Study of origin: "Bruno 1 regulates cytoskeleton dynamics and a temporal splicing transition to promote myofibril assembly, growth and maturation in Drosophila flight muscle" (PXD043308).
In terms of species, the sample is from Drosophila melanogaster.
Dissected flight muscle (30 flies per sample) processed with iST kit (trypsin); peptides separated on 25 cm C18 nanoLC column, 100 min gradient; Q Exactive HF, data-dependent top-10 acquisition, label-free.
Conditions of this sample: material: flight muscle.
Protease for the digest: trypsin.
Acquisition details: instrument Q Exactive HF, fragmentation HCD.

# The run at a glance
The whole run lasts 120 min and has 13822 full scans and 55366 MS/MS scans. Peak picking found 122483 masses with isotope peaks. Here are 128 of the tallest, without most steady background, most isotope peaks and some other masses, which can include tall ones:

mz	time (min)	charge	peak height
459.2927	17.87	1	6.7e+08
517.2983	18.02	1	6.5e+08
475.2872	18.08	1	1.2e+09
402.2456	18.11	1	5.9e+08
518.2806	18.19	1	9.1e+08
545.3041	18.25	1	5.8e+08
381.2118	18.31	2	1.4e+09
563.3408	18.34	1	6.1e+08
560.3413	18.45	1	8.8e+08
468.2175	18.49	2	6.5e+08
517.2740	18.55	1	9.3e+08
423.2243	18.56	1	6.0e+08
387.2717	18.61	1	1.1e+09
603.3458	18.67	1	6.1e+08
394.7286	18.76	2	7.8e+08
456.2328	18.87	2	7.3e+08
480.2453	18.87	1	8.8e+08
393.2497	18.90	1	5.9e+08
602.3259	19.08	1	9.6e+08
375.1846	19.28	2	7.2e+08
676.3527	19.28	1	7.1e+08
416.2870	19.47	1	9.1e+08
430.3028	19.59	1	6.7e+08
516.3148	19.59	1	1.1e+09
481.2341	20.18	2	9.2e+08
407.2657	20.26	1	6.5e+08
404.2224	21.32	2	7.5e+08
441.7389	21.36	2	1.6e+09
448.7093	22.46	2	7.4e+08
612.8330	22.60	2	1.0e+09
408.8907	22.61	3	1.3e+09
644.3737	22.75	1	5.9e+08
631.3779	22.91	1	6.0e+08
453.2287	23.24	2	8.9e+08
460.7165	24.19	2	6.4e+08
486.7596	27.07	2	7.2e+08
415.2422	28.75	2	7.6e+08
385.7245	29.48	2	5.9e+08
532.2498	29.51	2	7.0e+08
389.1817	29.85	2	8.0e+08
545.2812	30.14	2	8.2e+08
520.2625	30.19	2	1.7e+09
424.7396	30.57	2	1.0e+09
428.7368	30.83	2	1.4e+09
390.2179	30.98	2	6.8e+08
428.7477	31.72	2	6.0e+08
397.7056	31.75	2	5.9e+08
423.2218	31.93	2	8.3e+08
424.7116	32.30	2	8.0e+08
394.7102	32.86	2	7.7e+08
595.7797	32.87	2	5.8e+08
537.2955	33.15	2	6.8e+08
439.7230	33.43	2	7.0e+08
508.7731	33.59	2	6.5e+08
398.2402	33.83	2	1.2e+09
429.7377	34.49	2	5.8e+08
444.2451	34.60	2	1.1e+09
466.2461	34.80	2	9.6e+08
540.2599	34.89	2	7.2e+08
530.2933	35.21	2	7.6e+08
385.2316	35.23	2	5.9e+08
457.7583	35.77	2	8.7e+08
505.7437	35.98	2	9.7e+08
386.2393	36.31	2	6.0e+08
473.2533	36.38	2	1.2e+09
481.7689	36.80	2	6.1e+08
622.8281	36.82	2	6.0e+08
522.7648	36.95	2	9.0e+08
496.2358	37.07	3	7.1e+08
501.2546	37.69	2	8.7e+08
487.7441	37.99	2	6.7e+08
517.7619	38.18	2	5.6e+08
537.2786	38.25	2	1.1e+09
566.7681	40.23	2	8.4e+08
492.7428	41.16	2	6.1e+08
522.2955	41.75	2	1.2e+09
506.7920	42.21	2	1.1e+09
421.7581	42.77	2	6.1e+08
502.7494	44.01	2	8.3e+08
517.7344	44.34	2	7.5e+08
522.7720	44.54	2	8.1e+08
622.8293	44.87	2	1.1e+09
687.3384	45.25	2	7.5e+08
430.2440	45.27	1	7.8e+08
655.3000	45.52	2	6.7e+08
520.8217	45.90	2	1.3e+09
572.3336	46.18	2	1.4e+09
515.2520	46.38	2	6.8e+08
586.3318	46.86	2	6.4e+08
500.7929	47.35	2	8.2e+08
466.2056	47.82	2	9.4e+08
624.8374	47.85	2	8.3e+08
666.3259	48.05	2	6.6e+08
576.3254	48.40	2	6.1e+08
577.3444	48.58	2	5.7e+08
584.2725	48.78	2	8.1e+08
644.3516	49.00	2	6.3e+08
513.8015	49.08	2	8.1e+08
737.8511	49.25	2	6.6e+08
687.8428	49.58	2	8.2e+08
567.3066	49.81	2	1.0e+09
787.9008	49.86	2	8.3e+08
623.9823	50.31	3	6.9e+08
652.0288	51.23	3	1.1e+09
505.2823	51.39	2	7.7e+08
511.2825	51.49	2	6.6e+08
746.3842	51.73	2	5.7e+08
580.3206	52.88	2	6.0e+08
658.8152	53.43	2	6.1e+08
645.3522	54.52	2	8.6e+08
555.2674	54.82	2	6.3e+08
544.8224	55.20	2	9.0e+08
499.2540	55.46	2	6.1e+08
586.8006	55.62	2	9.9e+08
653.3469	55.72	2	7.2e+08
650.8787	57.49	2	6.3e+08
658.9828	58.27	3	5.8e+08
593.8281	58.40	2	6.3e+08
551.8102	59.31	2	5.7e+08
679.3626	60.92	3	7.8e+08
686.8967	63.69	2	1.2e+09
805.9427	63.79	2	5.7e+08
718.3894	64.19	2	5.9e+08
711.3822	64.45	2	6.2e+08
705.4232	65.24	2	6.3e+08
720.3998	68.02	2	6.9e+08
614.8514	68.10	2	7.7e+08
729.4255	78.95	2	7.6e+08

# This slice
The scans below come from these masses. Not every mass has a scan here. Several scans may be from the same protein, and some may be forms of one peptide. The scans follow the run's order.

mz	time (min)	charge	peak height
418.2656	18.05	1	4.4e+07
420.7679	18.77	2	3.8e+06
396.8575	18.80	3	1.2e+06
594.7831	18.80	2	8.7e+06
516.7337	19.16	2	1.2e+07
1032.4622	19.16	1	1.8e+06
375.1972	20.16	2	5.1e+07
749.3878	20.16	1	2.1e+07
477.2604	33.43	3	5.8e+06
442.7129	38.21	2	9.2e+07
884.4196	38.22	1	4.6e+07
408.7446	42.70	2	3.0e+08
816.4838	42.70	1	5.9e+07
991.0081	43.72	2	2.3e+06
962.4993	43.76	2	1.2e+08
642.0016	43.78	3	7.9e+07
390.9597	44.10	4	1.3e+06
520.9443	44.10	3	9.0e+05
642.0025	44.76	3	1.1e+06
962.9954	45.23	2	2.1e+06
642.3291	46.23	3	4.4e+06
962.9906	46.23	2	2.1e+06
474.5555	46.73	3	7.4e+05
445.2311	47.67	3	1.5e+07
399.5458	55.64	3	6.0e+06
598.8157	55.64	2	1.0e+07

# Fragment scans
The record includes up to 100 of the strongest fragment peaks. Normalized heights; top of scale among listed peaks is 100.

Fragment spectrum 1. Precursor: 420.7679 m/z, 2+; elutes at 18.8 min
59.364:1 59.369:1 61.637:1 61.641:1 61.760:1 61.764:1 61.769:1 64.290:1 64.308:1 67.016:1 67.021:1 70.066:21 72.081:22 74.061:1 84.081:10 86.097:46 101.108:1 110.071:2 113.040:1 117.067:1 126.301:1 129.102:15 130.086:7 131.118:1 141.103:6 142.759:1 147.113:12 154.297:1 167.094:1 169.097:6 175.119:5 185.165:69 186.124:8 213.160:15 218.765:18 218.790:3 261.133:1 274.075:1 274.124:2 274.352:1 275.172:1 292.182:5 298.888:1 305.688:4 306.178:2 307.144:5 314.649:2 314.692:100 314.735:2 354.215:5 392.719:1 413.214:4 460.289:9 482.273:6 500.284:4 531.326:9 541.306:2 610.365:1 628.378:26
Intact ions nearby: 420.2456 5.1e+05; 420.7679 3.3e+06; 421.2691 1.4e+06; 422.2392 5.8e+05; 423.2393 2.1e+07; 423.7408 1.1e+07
Proposed sequence: LVPAK(+57.02)QK
How sure: 90%
Protein: Stretchin-Mlck, isoform R (Strn-Mlck, A1ZA73)
What each peak is: 147.113 y_1; 275.172 y_2; 460.289 y_3; 531.326 y_4; 628.378 y_5; 314.692 y_5^2+; 213.160 b_2; 129.102 y_1-H2O; 130.086 y_1-NH3; 306.178 y_5-NH3^2+; 185.165 a_2; 141.103 PA-CO internal; 169.097 PA internal; 354.215 PAK(+57.02) internal; 482.273 PAK(+57.02)Q internal; 70.066 Imm-P; 72.081 Imm-V; 84.081 Imm-K-NH3; 86.097 Imm-L/I; 101.108 Imm-K

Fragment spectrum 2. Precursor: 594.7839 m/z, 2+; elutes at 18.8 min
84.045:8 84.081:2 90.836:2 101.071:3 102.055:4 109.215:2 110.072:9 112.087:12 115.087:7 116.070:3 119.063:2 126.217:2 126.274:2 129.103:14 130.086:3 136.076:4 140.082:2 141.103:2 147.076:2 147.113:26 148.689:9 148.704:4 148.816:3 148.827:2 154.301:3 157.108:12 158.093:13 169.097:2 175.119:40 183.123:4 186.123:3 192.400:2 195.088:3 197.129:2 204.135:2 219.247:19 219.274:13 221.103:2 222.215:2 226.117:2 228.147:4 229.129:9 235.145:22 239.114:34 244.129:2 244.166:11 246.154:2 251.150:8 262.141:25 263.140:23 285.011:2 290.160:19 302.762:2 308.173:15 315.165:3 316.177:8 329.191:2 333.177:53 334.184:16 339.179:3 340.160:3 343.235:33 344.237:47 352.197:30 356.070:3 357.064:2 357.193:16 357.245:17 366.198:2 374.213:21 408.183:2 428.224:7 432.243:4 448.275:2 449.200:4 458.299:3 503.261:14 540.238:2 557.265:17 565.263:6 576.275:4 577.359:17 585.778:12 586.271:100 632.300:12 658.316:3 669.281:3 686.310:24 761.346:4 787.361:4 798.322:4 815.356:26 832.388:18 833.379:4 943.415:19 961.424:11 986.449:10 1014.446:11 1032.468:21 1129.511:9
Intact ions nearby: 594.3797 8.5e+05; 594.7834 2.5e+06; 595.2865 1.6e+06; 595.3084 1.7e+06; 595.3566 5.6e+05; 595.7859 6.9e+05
Proposed sequence: RAEAEEEQAR
How sure: 99%
Protein: Stretchin-Mlck, isoform R (Strn-Mlck, A1ZA73)
What each peak is: 175.119 y_1; 246.154 y_2; 374.213 y_3; 503.261 y_4; 632.300 y_5; 761.346 y_6; 832.388 y_7; 961.424 y_8; 1032.468 y_9; 228.147 b_2; 357.193 b_3; 428.224 b_4; 557.265 b_5; 686.310 b_6; 815.356 b_7; 408.183 b_7^2+; 943.415 b_8; 1014.446 b_9; 157.108 y_1-H2O; 158.093 y_1-NH3; 229.129 y_2-NH3; 339.179 b_3-H2O; 340.160 b_3-NH3; 540.238 b_5-NH3; 669.281 b_6-NH3; 798.322 b_7-NH3; 329.191 a_3; 658.316 a_6; 787.361 a_7; 585.778 prec-H2O^2+; 586.271 prec-NH3^2+; 84.045 Imm-E-H2O; 101.071 Imm-Q; 102.055 Imm-E; 112.087 Imm-R-NH3

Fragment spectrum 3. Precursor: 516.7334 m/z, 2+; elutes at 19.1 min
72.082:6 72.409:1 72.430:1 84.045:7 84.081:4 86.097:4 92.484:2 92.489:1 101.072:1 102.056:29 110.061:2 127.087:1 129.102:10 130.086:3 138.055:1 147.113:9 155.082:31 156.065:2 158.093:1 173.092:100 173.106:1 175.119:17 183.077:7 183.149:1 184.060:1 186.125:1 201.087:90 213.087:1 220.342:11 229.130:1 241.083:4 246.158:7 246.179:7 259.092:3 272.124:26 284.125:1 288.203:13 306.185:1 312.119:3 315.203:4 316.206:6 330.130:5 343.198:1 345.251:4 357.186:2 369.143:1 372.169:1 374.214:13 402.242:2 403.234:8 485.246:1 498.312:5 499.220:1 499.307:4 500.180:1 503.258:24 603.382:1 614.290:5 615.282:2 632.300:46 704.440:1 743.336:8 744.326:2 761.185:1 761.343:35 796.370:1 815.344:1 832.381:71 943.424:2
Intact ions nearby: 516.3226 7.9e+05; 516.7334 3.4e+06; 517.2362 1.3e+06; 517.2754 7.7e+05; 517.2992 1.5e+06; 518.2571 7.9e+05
Relative to scan 2, this peptide measures about 156.10 Da lighter. The peaks in common include that scan's y_1, y_2, y_3, y_4, y_5, y_6 and y_7. Shifted by that mass: that scan's b_3 to 201.087 (b_2 here), b_4 to 272.124 (b_3 here).
Proposed sequence: AEAEEEQAR
How sure: 99%
Protein: Stretchin-Mlck, isoform R (Strn-Mlck, A1ZA73)
What each peak is: 175.119 y_1; 246.158 y_2; 374.214 y_3; 503.258 y_4; 632.300 y_5; 761.343 y_6; 832.381 y_7; 201.087 b_2; 272.124 b_3; 158.093 y_1-NH3; 229.130 y_2-NH3; 357.186 y_3-NH3; 485.246 y_4-H2O; 614.290 y_5-H2O; 743.336 y_6-H2O; 372.169 y_6-H2O^2+; 183.077 b_2-H2O; 173.092 a_2; 241.083 EE-H2O internal; 259.092 EE internal; 312.119 EAE-H2O internal; 330.130 EAE internal; 84.045 Imm-E-H2O; 101.072 Imm-Q; 102.056 Imm-E

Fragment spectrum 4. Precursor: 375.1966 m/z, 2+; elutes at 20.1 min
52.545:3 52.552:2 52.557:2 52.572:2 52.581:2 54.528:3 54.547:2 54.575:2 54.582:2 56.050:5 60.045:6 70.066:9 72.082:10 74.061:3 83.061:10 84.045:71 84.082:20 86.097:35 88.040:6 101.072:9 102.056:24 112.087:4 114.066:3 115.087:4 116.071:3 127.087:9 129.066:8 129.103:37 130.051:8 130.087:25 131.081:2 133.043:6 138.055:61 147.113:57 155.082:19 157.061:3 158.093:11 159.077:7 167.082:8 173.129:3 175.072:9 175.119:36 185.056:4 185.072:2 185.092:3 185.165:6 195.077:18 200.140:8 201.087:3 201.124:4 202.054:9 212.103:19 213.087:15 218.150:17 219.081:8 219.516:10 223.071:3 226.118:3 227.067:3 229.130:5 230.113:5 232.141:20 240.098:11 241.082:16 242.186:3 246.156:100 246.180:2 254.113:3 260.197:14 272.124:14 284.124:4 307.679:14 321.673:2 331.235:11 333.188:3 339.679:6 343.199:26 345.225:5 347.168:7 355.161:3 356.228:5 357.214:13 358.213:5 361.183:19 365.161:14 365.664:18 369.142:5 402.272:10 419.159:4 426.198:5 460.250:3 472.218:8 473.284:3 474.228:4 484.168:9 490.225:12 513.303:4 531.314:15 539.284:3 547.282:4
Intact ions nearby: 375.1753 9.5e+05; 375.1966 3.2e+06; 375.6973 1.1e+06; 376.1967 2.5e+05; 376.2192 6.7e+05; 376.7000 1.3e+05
Proposed sequence: AM(+15.99)EAALK
How sure: 99%
Protein: Stretchin-Mlck, isoform R (Strn-Mlck, A1ZA73)
What each peak is: 147.113 y_1; 260.197 y_2; 331.235 y_3; 402.272 y_4; 531.314 y_5; 339.679 y_6^2+; 219.081 b_2; 419.159 b_4; 129.103 y_1-H2O; 130.087 y_1-NH3; 242.186 y_2-H2O; 513.303 y_5-H2O; 307.679 y_6-CH4SO^2+; 155.082 b_2-CH4SO; 284.124 b_3-CH4SO; 355.161 b_4-CH4SO; 426.198 b_5-CH4SO; 539.284 b_6-CH4SO; 343.199 prec-CH4SO^2+; 84.045 Imm-E-H2O; 84.082 Imm-K-NH3; 86.097 Imm-L/I; 102.056 Imm-E

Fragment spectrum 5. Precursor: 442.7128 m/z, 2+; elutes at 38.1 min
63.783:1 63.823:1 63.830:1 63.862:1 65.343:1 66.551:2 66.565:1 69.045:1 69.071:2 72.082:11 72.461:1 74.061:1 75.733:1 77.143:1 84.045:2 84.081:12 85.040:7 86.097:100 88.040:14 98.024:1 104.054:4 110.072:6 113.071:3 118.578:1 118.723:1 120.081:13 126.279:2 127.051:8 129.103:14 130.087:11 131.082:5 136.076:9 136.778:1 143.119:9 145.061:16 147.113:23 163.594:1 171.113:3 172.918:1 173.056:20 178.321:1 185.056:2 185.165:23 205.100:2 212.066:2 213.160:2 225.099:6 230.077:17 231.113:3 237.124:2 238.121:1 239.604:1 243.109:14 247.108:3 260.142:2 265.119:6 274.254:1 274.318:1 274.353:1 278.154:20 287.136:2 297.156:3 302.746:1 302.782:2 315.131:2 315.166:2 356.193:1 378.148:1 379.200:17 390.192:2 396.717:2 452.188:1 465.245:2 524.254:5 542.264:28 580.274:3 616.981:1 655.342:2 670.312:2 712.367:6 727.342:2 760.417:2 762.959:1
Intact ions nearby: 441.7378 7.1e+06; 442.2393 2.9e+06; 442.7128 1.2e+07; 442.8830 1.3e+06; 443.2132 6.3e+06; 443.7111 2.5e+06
Proposed sequence: DGGIYTMK
How sure: 99%
Protein: Stretchin-Mlck, isoform R (Strn-Mlck, A1ZA73)
What each peak is: 147.113 y_1; 278.154 y_2; 379.200 y_3; 542.264 y_4; 655.342 y_5; 712.367 y_6; 173.056 b_2; 230.077 b_3; 129.103 y_1-H2O; 130.087 y_1-NH3; 260.142 y_2-H2O; 524.254 y_4-H2O; 212.066 b_3-H2O; 88.040 a_1; 145.061 a_2; 143.119 GI-CO internal; 171.113 GI internal; 237.124 YT-CO internal; 247.108 YT-H2O internal; 265.119 YT internal; 74.061 Imm-T; 84.081 Imm-K-NH3; 86.097 Imm-L/I; 104.054 Imm-M; 136.076 Imm-Y

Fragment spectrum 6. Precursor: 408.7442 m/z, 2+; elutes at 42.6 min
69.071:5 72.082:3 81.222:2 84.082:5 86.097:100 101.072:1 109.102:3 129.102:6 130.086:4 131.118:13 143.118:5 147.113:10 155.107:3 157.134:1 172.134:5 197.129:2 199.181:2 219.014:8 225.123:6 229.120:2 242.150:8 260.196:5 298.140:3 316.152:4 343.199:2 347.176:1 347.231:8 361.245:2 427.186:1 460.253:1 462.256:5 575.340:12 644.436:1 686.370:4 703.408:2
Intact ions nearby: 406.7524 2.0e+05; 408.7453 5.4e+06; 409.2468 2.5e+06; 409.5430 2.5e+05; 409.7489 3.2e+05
Proposed sequence: IQLDSLK
How sure: 99%
Protein: Stretchin-Mlck, isoform R (Strn-Mlck, A1ZA73)
What each peak is: 147.113 y_1; 260.196 y_2; 347.231 y_3; 462.256 y_4; 575.340 y_5; 242.150 b_2; 129.102 y_1-H2O; 130.086 y_1-NH3; 686.370 y_6-NH3; 343.199 y_6-H2O^2+; 225.123 b_2-NH3; 229.120 LD internal; 298.140 LDS-H2O internal; 316.152 LDS internal; 84.082 Imm-K-NH3; 86.097 Imm-L/I; 101.072 Imm-Q

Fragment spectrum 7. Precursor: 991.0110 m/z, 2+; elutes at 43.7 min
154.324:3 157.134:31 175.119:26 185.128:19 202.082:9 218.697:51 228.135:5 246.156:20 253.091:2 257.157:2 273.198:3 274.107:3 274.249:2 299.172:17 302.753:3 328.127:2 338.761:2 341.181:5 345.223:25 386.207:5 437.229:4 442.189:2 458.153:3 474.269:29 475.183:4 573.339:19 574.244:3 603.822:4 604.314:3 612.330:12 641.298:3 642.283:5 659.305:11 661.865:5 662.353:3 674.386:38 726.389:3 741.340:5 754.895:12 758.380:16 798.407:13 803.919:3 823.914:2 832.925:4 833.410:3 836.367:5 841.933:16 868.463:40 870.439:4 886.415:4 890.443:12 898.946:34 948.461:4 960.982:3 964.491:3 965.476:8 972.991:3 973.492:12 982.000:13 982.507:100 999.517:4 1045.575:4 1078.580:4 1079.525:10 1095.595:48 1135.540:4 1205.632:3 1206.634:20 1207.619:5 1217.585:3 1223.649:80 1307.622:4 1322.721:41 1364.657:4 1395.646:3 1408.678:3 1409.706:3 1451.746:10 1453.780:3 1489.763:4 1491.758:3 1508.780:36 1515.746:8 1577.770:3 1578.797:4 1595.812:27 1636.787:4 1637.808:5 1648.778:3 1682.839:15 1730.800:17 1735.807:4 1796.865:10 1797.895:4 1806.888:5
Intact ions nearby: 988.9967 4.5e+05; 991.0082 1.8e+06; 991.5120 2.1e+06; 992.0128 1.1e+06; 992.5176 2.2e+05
Proposed sequence: AINSSGEVQINH(+57.02)TVEVAR
How sure: 90%
Protein: Stretchin-Mlck, isoform R (Strn-Mlck, A1ZA73)
What each peak is: 175.119 y_1; 246.156 y_2; 345.223 y_3; 474.269 y_4; 573.339 y_5; 674.386 y_6; 868.463 y_7; 982.507 y_8; 1095.595 y_9; 1223.649 y_10; 612.330 y_10^2+; 1322.721 y_11; 661.865 y_11^2+; 1451.746 y_12; 726.389 y_12^2+; 1508.780 y_13; 754.895 y_13^2+; 1595.812 y_14; 798.407 y_14^2+; 1682.839 y_15; 841.933 y_15^2+; 1796.865 y_16; 898.946 y_16^2+; 185.128 b_2; 299.172 b_3; 386.207 b_4; 659.305 b_7; 758.380 b_8; 886.415 b_9; 999.517 b_10; 1307.622 b_12; 1408.678 b_13; 1636.787 b_15; 1806.888 b_17; 964.491 y_8-H2O; 965.476 y_8-NH3; 1078.580 y_9-NH3; 1205.632 y_10-H2O; 1206.634 y_10-NH3; 603.822 y_10-NH3^2+; 1491.758 y_13-NH3; 1578.797 y_14-NH3; 832.925 y_15-H2O^2+; 833.410 y_15-NH3^2+; 890.443 y_16-NH3^2+; 641.298 b_7-H2O; 642.283 b_7-NH3; 741.340 b_8-NH3; 1489.763 b_14-H2O; 157.134 a_2; 982.000 prec-H2O^2+; 202.082 NS internal; 228.135 IN internal

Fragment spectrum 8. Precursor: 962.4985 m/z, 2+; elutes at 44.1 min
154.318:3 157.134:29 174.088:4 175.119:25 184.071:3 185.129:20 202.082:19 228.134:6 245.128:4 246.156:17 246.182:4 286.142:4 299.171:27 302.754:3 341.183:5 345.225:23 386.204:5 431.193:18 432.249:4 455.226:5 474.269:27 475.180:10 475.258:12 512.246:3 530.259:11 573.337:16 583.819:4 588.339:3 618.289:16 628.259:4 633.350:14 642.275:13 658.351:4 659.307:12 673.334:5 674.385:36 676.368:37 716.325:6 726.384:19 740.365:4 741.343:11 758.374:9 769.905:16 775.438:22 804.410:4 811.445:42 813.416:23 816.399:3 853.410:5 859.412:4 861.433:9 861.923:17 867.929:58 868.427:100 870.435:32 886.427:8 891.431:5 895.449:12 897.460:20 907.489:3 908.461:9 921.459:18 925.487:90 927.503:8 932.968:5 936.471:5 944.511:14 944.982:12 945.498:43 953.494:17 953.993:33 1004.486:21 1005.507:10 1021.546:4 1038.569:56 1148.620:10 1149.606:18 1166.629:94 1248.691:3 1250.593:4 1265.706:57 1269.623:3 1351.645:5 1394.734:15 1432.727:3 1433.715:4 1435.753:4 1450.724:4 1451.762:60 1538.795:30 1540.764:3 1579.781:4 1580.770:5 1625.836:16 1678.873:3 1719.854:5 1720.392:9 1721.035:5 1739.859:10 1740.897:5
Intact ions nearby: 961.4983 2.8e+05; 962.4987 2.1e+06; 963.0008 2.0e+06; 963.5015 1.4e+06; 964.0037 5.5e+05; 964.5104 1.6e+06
Compared with scan 7, this peptide measures about 57.02 Da lighter. The peaks in common include scan 7's b_8, b_9, y_1, y_2, y_3, y_4, y_5 and y_6. Shifted by that mass: that scan's b_13 to 1351.645, b_15 to 1579.781, y_7 to 811.445, y_8 to 925.487, y_9 to 1038.569.
Proposed sequence: AINSSGEVQINHTVEVAR
How sure: 99%
Protein: Stretchin-Mlck, isoform R (Strn-Mlck, A1ZA73)
What each peak is: 175.119 y_1; 246.156 y_2; 345.225 y_3; 474.269 y_4; 573.337 y_5; 674.385 y_6; 811.445 y_7; 925.487 y_8; 1038.569 y_9; 1166.629 y_10; 583.819 y_10^2+; 1265.706 y_11; 633.350 y_11^2+; 1394.734 y_12; 1451.762 y_13; 726.384 y_13^2+; 1538.795 y_14; 769.905 y_14^2+; 1625.836 y_15; 813.416 y_15^2+; 1739.859 y_16; 870.435 y_16^2+; 185.129 b_2; 299.171 b_3; 386.204 b_4; 530.259 b_6; 659.307 b_7; 758.374 b_8; 886.427 b_9; 1351.645 b_13; 1450.724 b_14; 1579.781 b_15; 907.489 y_8-H2O; 908.461 y_8-NH3; 1021.546 y_9-NH3; 1148.620 y_10-H2O; 1149.606 y_10-NH3; 1248.691 y_11-NH3; 804.410 y_15-H2O^2+; 861.433 y_16-H2O^2+; 861.923 y_16-NH3^2+; 455.226 b_5-H2O; 512.246 b_6-H2O; 642.275 b_7-NH3; 740.365 b_8-H2O; 741.343 b_8-NH3; 868.427 b_9-H2O; 1432.727 b_14-H2O; 1433.715 b_14-NH3; 157.134 a_2; 953.494 prec-H2O^2+; 953.993 prec-NH3^2+; 174.088 NS-CO internal; 184.071 NS-H2O internal; 202.082 NS internal; 228.134 IN internal; 286.142 GEV internal

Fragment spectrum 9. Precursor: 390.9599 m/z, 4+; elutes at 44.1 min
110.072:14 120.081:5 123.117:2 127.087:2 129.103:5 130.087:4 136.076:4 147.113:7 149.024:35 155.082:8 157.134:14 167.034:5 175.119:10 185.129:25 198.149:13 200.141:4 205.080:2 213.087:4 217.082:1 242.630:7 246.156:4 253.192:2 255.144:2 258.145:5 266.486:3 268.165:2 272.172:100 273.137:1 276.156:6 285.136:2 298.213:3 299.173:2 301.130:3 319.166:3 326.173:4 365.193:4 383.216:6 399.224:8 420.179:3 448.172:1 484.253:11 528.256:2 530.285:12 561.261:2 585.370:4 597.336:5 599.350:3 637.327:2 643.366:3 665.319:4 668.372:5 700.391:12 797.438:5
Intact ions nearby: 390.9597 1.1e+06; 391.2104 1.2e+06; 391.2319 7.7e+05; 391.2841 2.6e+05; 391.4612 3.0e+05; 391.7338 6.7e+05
Proposed sequence: NLHYHVPGIFHAR
How sure: 99%
Protein: Stretchin-Mlck, isoform R (Strn-Mlck, A1ZA73)
What each peak is: 175.119 y_1; 246.156 y_2; 383.216 y_3; 530.285 y_4; 643.366 y_5; 700.391 y_6; 797.438 y_7; 399.224 y_7^2+; 266.486 y_7^3+; 365.193 b_3; 528.256 b_4; 665.319 b_5; 200.141 a_2; 268.165 PGI internal; 110.072 Imm-H; 120.081 Imm-F; 136.076 Imm-Y
Likely co-fragmented peptide: LALPDPR, charge 2, m/z 391.23; its peaks: 185.129 b_2; 272.172 y_2; 298.213 b_3; 484.253 y_4; 597.336 y_5; 668.372 y_6

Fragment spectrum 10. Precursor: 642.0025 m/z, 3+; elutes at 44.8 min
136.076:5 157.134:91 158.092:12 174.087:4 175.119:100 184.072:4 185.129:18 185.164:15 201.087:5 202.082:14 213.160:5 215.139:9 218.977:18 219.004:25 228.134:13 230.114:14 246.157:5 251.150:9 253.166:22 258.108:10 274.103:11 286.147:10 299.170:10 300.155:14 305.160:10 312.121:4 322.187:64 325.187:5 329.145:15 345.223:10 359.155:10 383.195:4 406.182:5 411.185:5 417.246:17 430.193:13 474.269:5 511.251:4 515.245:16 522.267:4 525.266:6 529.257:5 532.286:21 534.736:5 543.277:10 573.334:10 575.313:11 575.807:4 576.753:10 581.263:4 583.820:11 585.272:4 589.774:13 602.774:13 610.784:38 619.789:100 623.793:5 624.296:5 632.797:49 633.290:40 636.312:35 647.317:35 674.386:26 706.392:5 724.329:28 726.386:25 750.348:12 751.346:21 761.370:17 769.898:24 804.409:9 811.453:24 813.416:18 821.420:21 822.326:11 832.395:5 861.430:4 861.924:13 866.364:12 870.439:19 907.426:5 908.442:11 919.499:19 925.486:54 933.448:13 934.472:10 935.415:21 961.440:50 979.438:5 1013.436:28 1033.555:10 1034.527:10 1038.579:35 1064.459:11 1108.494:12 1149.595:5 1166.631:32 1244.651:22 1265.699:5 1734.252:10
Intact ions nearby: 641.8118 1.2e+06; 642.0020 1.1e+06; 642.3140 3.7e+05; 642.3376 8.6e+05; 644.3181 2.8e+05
Same neutral mass as scan 8, at another charge. The peaks in common include that scan's y_9, y_10, y_10^2+, y_11, y_13^2+, y_14^2+, y_15^2+ and y_16^2+.
Proposed sequence: AINSSGEVQINHTVEVAR
How sure: 99%
Protein: Stretchin-Mlck, isoform R (Strn-Mlck, A1ZA73)
What each peak is: 175.119 y_1; 246.157 y_2; 345.223 y_3; 474.269 y_4; 573.334 y_5; 674.386 y_6; 925.486 y_8; 1038.579 y_9; 1166.631 y_10; 583.820 y_10^2+; 1265.699 y_11; 726.386 y_13^2+; 769.898 y_14^2+; 813.416 y_15^2+; 870.439 y_16^2+; 185.129 b_2; 299.170 b_3; 158.092 y_1-NH3; 1149.595 y_10-NH3; 804.409 y_15-H2O^2+; 861.430 y_16-H2O^2+; 861.924 y_16-NH3^2+; 157.134 a_2; 274.103 SGE internal; 300.155 EVA internal
Likely co-fragmented peptide: LRFDDNAEFR, charge 2, m/z 641.81; its peaks: 322.187 y_2; 522.267 y_4; 532.286 b_4; 636.312 y_5; 647.317 b_5; 832.395 b_7; 866.364 y_7; 961.440 b_8; 1013.436 y_8

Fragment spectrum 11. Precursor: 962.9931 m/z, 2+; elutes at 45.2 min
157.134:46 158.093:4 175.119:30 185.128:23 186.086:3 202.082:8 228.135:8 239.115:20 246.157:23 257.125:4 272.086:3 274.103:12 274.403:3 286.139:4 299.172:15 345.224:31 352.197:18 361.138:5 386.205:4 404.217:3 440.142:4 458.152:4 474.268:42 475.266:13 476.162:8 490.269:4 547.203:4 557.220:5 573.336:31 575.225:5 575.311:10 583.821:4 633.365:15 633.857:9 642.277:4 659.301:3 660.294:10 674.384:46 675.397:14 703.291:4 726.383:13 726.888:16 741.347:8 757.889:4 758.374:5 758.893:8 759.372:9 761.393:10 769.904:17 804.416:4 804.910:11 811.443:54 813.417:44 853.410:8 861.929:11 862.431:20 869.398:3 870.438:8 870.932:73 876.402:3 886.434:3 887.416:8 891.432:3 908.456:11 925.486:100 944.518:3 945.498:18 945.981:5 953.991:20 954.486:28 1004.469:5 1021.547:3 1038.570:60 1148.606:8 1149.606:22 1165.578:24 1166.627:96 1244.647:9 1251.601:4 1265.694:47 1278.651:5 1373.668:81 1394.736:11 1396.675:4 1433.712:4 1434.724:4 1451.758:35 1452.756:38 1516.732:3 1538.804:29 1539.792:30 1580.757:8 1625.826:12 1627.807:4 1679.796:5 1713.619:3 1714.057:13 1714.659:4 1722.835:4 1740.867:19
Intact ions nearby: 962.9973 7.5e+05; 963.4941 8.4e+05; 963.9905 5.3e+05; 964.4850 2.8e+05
Compared with scan 10, this peptide measures about 0.99 Da heavier. Recurring here: that scan's y_8, y_9, y_10, y_10^2+, y_11, y_13^2+, y_14^2+ and y_15^2+. Moved by the same mass, divided by the ion's charge: scan 10's y_16^2+ to 870.932.
Proposed sequence: AIN(+0.98)SSGEVQINHTVEVAR
How sure: 80%
Also possible: AINSSGEVQINHTVEVAR as its M+1 isotope, probability 20%
The extra dalton could be deamidation or an isotope peak.
Protein: Stretchin-Mlck, isoform R (Strn-Mlck, A1ZA73)
What each peak is (first sequence): 175.119 y_1; 246.157 y_2; 345.224 y_3; 474.268 y_4; 573.336 y_5; 674.384 y_6; 811.443 y_7; 925.486 y_8; 1038.570 y_9; 1166.627 y_10; 583.821 y_10^2+; 1265.694 y_11; 1394.736 y_12; 1451.758 y_13; 726.383 y_13^2+; 1538.804 y_14; 769.904 y_14^2+; 1625.826 y_15; 813.417 y_15^2+; 1740.867 y_16; 870.932 y_16^2+; 185.128 b_2; 887.416 b_9; 1251.601 b_12; 1580.757 b_15; 158.093 y_1-NH3; 908.456 y_8-NH3; 1021.547 y_9-NH3; 1148.606 y_10-H2O; 1149.606 y_10-NH3; 575.311 y_10-NH3^2+; 1434.724 y_13-NH3; 761.393 y_14-NH3^2+; 804.416 y_15-H2O^2+; 804.910 y_15-NH3^2+; 1722.835 y_16-H2O; 861.929 y_16-H2O^2+; 642.277 b_7-H2O; 741.347 b_8-H2O; 869.398 b_9-H2O; 1433.712 b_14-H2O; 157.134 a_2; 953.991 prec-H2O^2+; 954.486 prec-NH3^2+; 228.135 VQ internal; 239.115 HT internal; 274.103 SGE internal; 286.139 GEV internal; 361.138 SSGE internal; 726.888 y_13^2+ M+1; 862.431 y_16-H2O^2+ M+1; 1452.756 y_13 M+1

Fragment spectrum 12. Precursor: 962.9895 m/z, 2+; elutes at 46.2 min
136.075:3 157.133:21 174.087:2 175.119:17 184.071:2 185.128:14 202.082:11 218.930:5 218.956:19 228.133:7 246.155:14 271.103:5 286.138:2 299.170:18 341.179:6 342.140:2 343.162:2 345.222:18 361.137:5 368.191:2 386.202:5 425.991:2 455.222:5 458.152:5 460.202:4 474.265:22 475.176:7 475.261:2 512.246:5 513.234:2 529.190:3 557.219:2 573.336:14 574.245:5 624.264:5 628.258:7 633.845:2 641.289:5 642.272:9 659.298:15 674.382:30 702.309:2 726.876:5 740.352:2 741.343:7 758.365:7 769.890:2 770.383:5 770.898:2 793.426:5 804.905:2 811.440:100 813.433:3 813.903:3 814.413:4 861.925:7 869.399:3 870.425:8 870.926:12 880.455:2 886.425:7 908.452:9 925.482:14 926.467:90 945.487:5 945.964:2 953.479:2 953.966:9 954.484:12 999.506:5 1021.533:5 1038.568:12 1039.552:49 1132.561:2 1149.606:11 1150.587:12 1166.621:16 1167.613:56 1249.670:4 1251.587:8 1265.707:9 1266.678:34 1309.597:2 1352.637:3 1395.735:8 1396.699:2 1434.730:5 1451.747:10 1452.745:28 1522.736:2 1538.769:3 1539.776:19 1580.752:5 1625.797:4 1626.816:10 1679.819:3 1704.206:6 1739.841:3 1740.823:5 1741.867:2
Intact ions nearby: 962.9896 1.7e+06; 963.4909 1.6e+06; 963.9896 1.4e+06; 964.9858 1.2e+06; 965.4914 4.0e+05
Relative to scan 10, this peptide measures about 0.98 Da heavier. Shared peaks include scan 10's b_2, b_3, y_1, y_2, y_3, y_4, y_5 and y_6. Shifted by that mass, divided by the ion's charge: scan 10's y_8 to 926.467, y_9 to 1039.552, y_10 to 1167.613, y_11 to 1266.678, y_13^2+ to 726.876.
Proposed sequence: AINSSGEVQIN(+0.98)HTVEVAR
How sure: 99%
Protein: Stretchin-Mlck, isoform R (Strn-Mlck, A1ZA73)
What each peak is: 175.119 y_1; 246.155 y_2; 345.222 y_3; 474.265 y_4; 573.336 y_5; 674.382 y_6; 811.440 y_7; 926.467 y_8; 1039.552 y_9; 1167.613 y_10; 1266.678 y_11; 633.845 y_11^2+; 1395.735 y_12; 1452.745 y_13; 726.876 y_13^2+; 1539.776 y_14; 770.383 y_14^2+; 1626.816 y_15; 813.903 y_15^2+; 870.926 y_16^2+; 185.128 b_2; 299.170 b_3; 386.202 b_4; 659.298 b_7; 758.365 b_8; 886.425 b_9; 999.506 b_10; 1251.587 b_12; 1352.637 b_13; 1580.752 b_15; 1679.819 b_16; 793.426 y_7-H2O; 908.452 y_8-H2O; 1021.533 y_9-H2O; 1149.606 y_10-H2O; 1150.587 y_10-NH3; 1434.730 y_13-H2O; 1522.736 y_14-NH3; 804.905 y_15-H2O^2+; 861.925 y_16-H2O^2+; 368.191 b_4-H2O; 455.222 b_5-H2O; 512.246 b_6-H2O; 513.234 b_6-NH3; 641.289 b_7-H2O; 642.272 b_7-NH3; 740.352 b_8-H2O; 741.343 b_8-NH3; 869.399 b_9-NH3; 157.133 a_2; 954.484 prec-NH3^2+; 174.087 NS-CO internal; 184.071 NS-H2O internal; 202.082 NS internal; 228.133 IN internal; 286.138 GEV internal; 361.137 SSGE internal

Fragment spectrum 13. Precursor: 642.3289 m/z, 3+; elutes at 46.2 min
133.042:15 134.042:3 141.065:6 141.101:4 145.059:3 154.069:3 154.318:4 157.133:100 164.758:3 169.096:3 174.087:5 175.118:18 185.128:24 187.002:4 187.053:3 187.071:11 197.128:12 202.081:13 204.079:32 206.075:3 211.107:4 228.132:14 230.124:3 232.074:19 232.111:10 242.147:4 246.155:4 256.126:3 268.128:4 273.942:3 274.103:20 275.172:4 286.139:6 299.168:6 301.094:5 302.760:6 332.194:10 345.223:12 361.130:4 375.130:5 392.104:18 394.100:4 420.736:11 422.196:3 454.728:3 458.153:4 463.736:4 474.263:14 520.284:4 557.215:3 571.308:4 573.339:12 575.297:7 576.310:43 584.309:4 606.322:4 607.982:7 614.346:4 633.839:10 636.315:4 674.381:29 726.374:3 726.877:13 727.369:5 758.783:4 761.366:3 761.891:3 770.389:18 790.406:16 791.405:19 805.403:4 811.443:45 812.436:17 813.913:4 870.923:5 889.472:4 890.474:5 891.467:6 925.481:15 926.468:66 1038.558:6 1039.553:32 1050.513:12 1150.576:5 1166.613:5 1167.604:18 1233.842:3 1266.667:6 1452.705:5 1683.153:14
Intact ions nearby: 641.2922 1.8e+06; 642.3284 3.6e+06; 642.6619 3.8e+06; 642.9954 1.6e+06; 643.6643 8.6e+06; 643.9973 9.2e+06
The same neutral mass as scan 12, at another charge and at about the same time. The peaks in common include that scan's y_9, y_10, y_11, y_11^2+, y_13^2+, y_14^2+, y_15^2+ and y_16^2+.
Proposed sequence: AINSSGEVQIN(+0.98)HTVEVAR
How sure: 98%
Protein: Stretchin-Mlck, isoform R (Strn-Mlck, A1ZA73)
What each peak is: 175.118 y_1; 246.155 y_2; 345.223 y_3; 474.263 y_4; 573.339 y_5; 674.381 y_6; 811.443 y_7; 926.468 y_8; 463.736 y_8^2+; 1039.553 y_9; 520.284 y_9^2+; 1167.604 y_10; 584.309 y_10^2+; 1266.667 y_11; 633.839 y_11^2+; 726.877 y_13^2+; 770.389 y_14^2+; 813.913 y_15^2+; 870.923 y_16^2+; 185.128 b_2; 299.168 b_3; 454.728 y_8-H2O^2+; 1150.576 y_10-NH3; 575.297 y_10-H2O^2+; 761.891 y_14-NH3^2+; 805.403 y_15-NH3^2+; 157.133 a_2; 636.315 prec-H2O^3+; 145.059 SG internal; 174.087 NS-CO internal; 187.071 GE internal; 202.081 NS internal; 228.132 IN internal; 242.147 QI internal; 268.128 GEV-H2O internal; 274.103 SGE internal; 286.139 GEV internal

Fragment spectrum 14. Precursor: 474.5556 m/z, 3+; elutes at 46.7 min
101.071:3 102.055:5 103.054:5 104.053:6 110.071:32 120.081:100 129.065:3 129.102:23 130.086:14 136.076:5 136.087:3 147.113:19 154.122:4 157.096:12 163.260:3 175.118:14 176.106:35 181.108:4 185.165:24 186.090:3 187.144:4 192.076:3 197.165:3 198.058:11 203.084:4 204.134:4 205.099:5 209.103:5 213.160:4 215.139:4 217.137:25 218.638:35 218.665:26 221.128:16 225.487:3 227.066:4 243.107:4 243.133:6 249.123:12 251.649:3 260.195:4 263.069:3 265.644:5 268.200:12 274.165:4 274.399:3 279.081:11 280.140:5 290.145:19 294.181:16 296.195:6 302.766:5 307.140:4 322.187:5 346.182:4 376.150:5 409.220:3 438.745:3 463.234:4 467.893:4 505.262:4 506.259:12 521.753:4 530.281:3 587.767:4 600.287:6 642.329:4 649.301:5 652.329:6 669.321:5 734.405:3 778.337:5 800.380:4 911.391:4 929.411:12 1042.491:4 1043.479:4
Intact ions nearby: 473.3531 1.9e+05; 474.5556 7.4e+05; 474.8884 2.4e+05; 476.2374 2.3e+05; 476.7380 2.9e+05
Proposed sequence: FTMLEEAHGVC(+57.02)K
How sure: 99%
Protein: Stretchin-Mlck, isoform R (Strn-Mlck, A1ZA73)
What each peak is: 147.113 y_1; 307.140 y_2; 463.234 y_4; 600.287 y_5; 800.380 y_7; 929.411 y_8; 1042.491 y_9; 521.753 y_9^2+; 249.123 b_2; 129.102 y_1-H2O; 130.086 y_1-NH3; 911.391 y_8-H2O; 221.128 a_2; 346.182 TML internal; 102.055 Imm-E; 104.053 Imm-M; 110.071 Imm-H; 120.081 Imm-F

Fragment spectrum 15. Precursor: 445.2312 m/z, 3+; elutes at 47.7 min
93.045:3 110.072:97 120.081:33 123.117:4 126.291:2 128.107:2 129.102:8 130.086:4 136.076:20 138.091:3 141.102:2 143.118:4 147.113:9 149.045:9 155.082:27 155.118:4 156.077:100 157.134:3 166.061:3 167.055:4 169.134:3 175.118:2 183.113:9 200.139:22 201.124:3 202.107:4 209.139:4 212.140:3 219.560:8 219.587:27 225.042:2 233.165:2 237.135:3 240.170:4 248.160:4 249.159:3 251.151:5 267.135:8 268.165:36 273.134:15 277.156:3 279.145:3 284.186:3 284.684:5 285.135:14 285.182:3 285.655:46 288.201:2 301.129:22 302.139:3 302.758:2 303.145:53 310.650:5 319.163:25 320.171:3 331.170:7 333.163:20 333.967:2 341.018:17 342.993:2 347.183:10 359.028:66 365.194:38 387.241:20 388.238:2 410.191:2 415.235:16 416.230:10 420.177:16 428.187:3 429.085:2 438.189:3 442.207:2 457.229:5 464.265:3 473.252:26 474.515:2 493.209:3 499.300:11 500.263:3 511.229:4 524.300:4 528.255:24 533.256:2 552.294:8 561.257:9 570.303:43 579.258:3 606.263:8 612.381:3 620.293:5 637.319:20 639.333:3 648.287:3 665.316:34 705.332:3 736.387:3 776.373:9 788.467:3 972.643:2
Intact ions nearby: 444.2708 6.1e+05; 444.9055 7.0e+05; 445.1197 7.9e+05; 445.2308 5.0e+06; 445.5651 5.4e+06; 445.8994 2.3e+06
Relative to scan 9, the neutral mass is about 227.14 Da lighter. The peaks in common include scan 9's b_3, b_4 and b_5. Moved by the same mass: that scan's y_3 to 156.077 (y_1 here), y_4 to 303.145 (y_2 here), y_5 to 416.230 (y_3 here), y_6 to 473.252 (y_4 here), y_7 to 570.303 (y_5 here).
Proposed sequence: NLHYHVPGIFH
How sure: 99%
Protein: Stretchin-Mlck, isoform R (Strn-Mlck, A1ZA73)
What each peak is: 156.077 y_1; 303.145 y_2; 416.230 y_3; 473.252 y_4; 570.303 y_5; 285.655 y_5^2+; 365.194 b_3; 528.255 b_4; 665.316 b_5; 333.163 b_5^2+; 285.135 y_2-H2O; 347.183 b_3-H2O; 511.229 b_4-NH3; 648.287 b_5-NH3; 200.139 a_2; 500.263 a_4; 637.319 a_5; 155.082 PG internal; 209.139 HV-CO internal; 237.135 HV internal; 251.151 LH internal; 268.165 PGI internal; 273.134 HY-CO internal; 301.129 HY internal; 415.235 PGIF internal; 438.189 HYH internal; 110.072 Imm-H; 120.081 Imm-F; 136.076 Imm-Y

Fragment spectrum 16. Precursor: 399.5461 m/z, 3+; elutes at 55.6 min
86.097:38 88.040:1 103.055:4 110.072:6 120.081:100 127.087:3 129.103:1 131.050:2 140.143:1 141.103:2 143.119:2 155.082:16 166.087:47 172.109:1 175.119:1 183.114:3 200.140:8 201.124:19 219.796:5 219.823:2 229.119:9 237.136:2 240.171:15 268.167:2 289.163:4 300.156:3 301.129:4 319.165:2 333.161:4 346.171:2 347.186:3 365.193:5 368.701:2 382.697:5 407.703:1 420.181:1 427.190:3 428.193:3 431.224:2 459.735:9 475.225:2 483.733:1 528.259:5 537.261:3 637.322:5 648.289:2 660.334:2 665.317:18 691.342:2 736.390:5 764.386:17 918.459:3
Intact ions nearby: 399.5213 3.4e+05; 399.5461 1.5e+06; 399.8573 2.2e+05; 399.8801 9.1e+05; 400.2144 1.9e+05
Against scan 15, the neutral mass is about 137.06 Da lighter. Recurring here: scan 15's b_3, b_4, b_5 and b_5^2+. Shifted by that mass: scan 15's y_2 to 166.087 (y_1 here).
Proposed sequence: NLHYHVPGIF
How sure: 99%
Protein: Stretchin-Mlck, isoform R (Strn-Mlck, A1ZA73)
What each peak is: 166.087 y_1; 365.193 b_3; 528.259 b_4; 665.317 b_5; 333.161 b_5^2+; 764.386 b_6; 382.697 b_6^2+; 431.224 b_7^2+; 918.459 b_8; 459.735 b_8^2+; 347.186 b_3-H2O; 648.289 b_5-NH3; 200.140 a_2; 637.322 a_5; 736.390 a_6; 127.087 PG-CO internal; 155.082 PG internal; 237.136 HV internal; 268.167 PGI internal; 301.129 HY internal; 537.261 HYHV internal; 86.097 Imm-L/I; 110.072 Imm-H; 120.081 Imm-F

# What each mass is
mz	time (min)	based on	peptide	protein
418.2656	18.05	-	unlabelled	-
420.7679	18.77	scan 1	LVPAK(+57.02)QK	Strn-Mlck
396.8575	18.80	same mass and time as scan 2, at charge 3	RAEAEEEQAR	Strn-Mlck
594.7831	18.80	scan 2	RAEAEEEQAR	Strn-Mlck
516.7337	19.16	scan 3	AEAEEEQAR	Strn-Mlck
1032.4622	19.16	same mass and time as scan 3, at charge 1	AEAEEEQAR	Strn-Mlck
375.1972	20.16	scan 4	AM(+15.99)EAALK	Strn-Mlck
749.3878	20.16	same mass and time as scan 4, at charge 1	AM(+15.99)EAALK	Strn-Mlck
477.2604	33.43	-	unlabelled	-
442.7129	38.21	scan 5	DGGIYTMK	Strn-Mlck
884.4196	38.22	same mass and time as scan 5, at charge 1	DGGIYTMK	Strn-Mlck
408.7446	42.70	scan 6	IQLDSLK	Strn-Mlck
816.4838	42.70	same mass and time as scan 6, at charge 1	IQLDSLK	Strn-Mlck
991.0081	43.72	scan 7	AINSSGEVQINH(+57.02)TVEVAR	Strn-Mlck
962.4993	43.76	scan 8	AINSSGEVQINHTVEVAR	Strn-Mlck
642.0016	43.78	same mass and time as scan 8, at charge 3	AINSSGEVQINHTVEVAR	Strn-Mlck
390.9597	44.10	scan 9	NLHYHVPGIFHAR	Strn-Mlck
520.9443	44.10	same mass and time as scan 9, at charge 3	NLHYHVPGIFHAR	Strn-Mlck
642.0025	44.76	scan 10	AINSSGEVQINHTVEVAR	Strn-Mlck
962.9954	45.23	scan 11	AIN(+0.98)SSGEVQINHTVEVAR (uncertain)	Strn-Mlck
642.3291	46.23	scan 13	AINSSGEVQIN(+0.98)HTVEVAR	Strn-Mlck
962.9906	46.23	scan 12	AINSSGEVQIN(+0.98)HTVEVAR	Strn-Mlck
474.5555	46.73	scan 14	FTMLEEAHGVC(+57.02)K	Strn-Mlck
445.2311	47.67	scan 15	NLHYHVPGIFH	Strn-Mlck
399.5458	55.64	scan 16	NLHYHVPGIF	Strn-Mlck
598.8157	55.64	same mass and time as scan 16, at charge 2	NLHYHVPGIF	Strn-Mlck

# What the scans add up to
- Scans 1, 2, 3, 4, 5, 6, 7, 8, 9, 10, 11, 12, 13, 14, 15 and 16: 11 peptides of Stretchin-Mlck, isoform R (Strn-Mlck, A1ZA73). These scans cover residues 600-611, 621-659, 662-668, 673-679, 688-697 and 708-714 of its 1918 residues.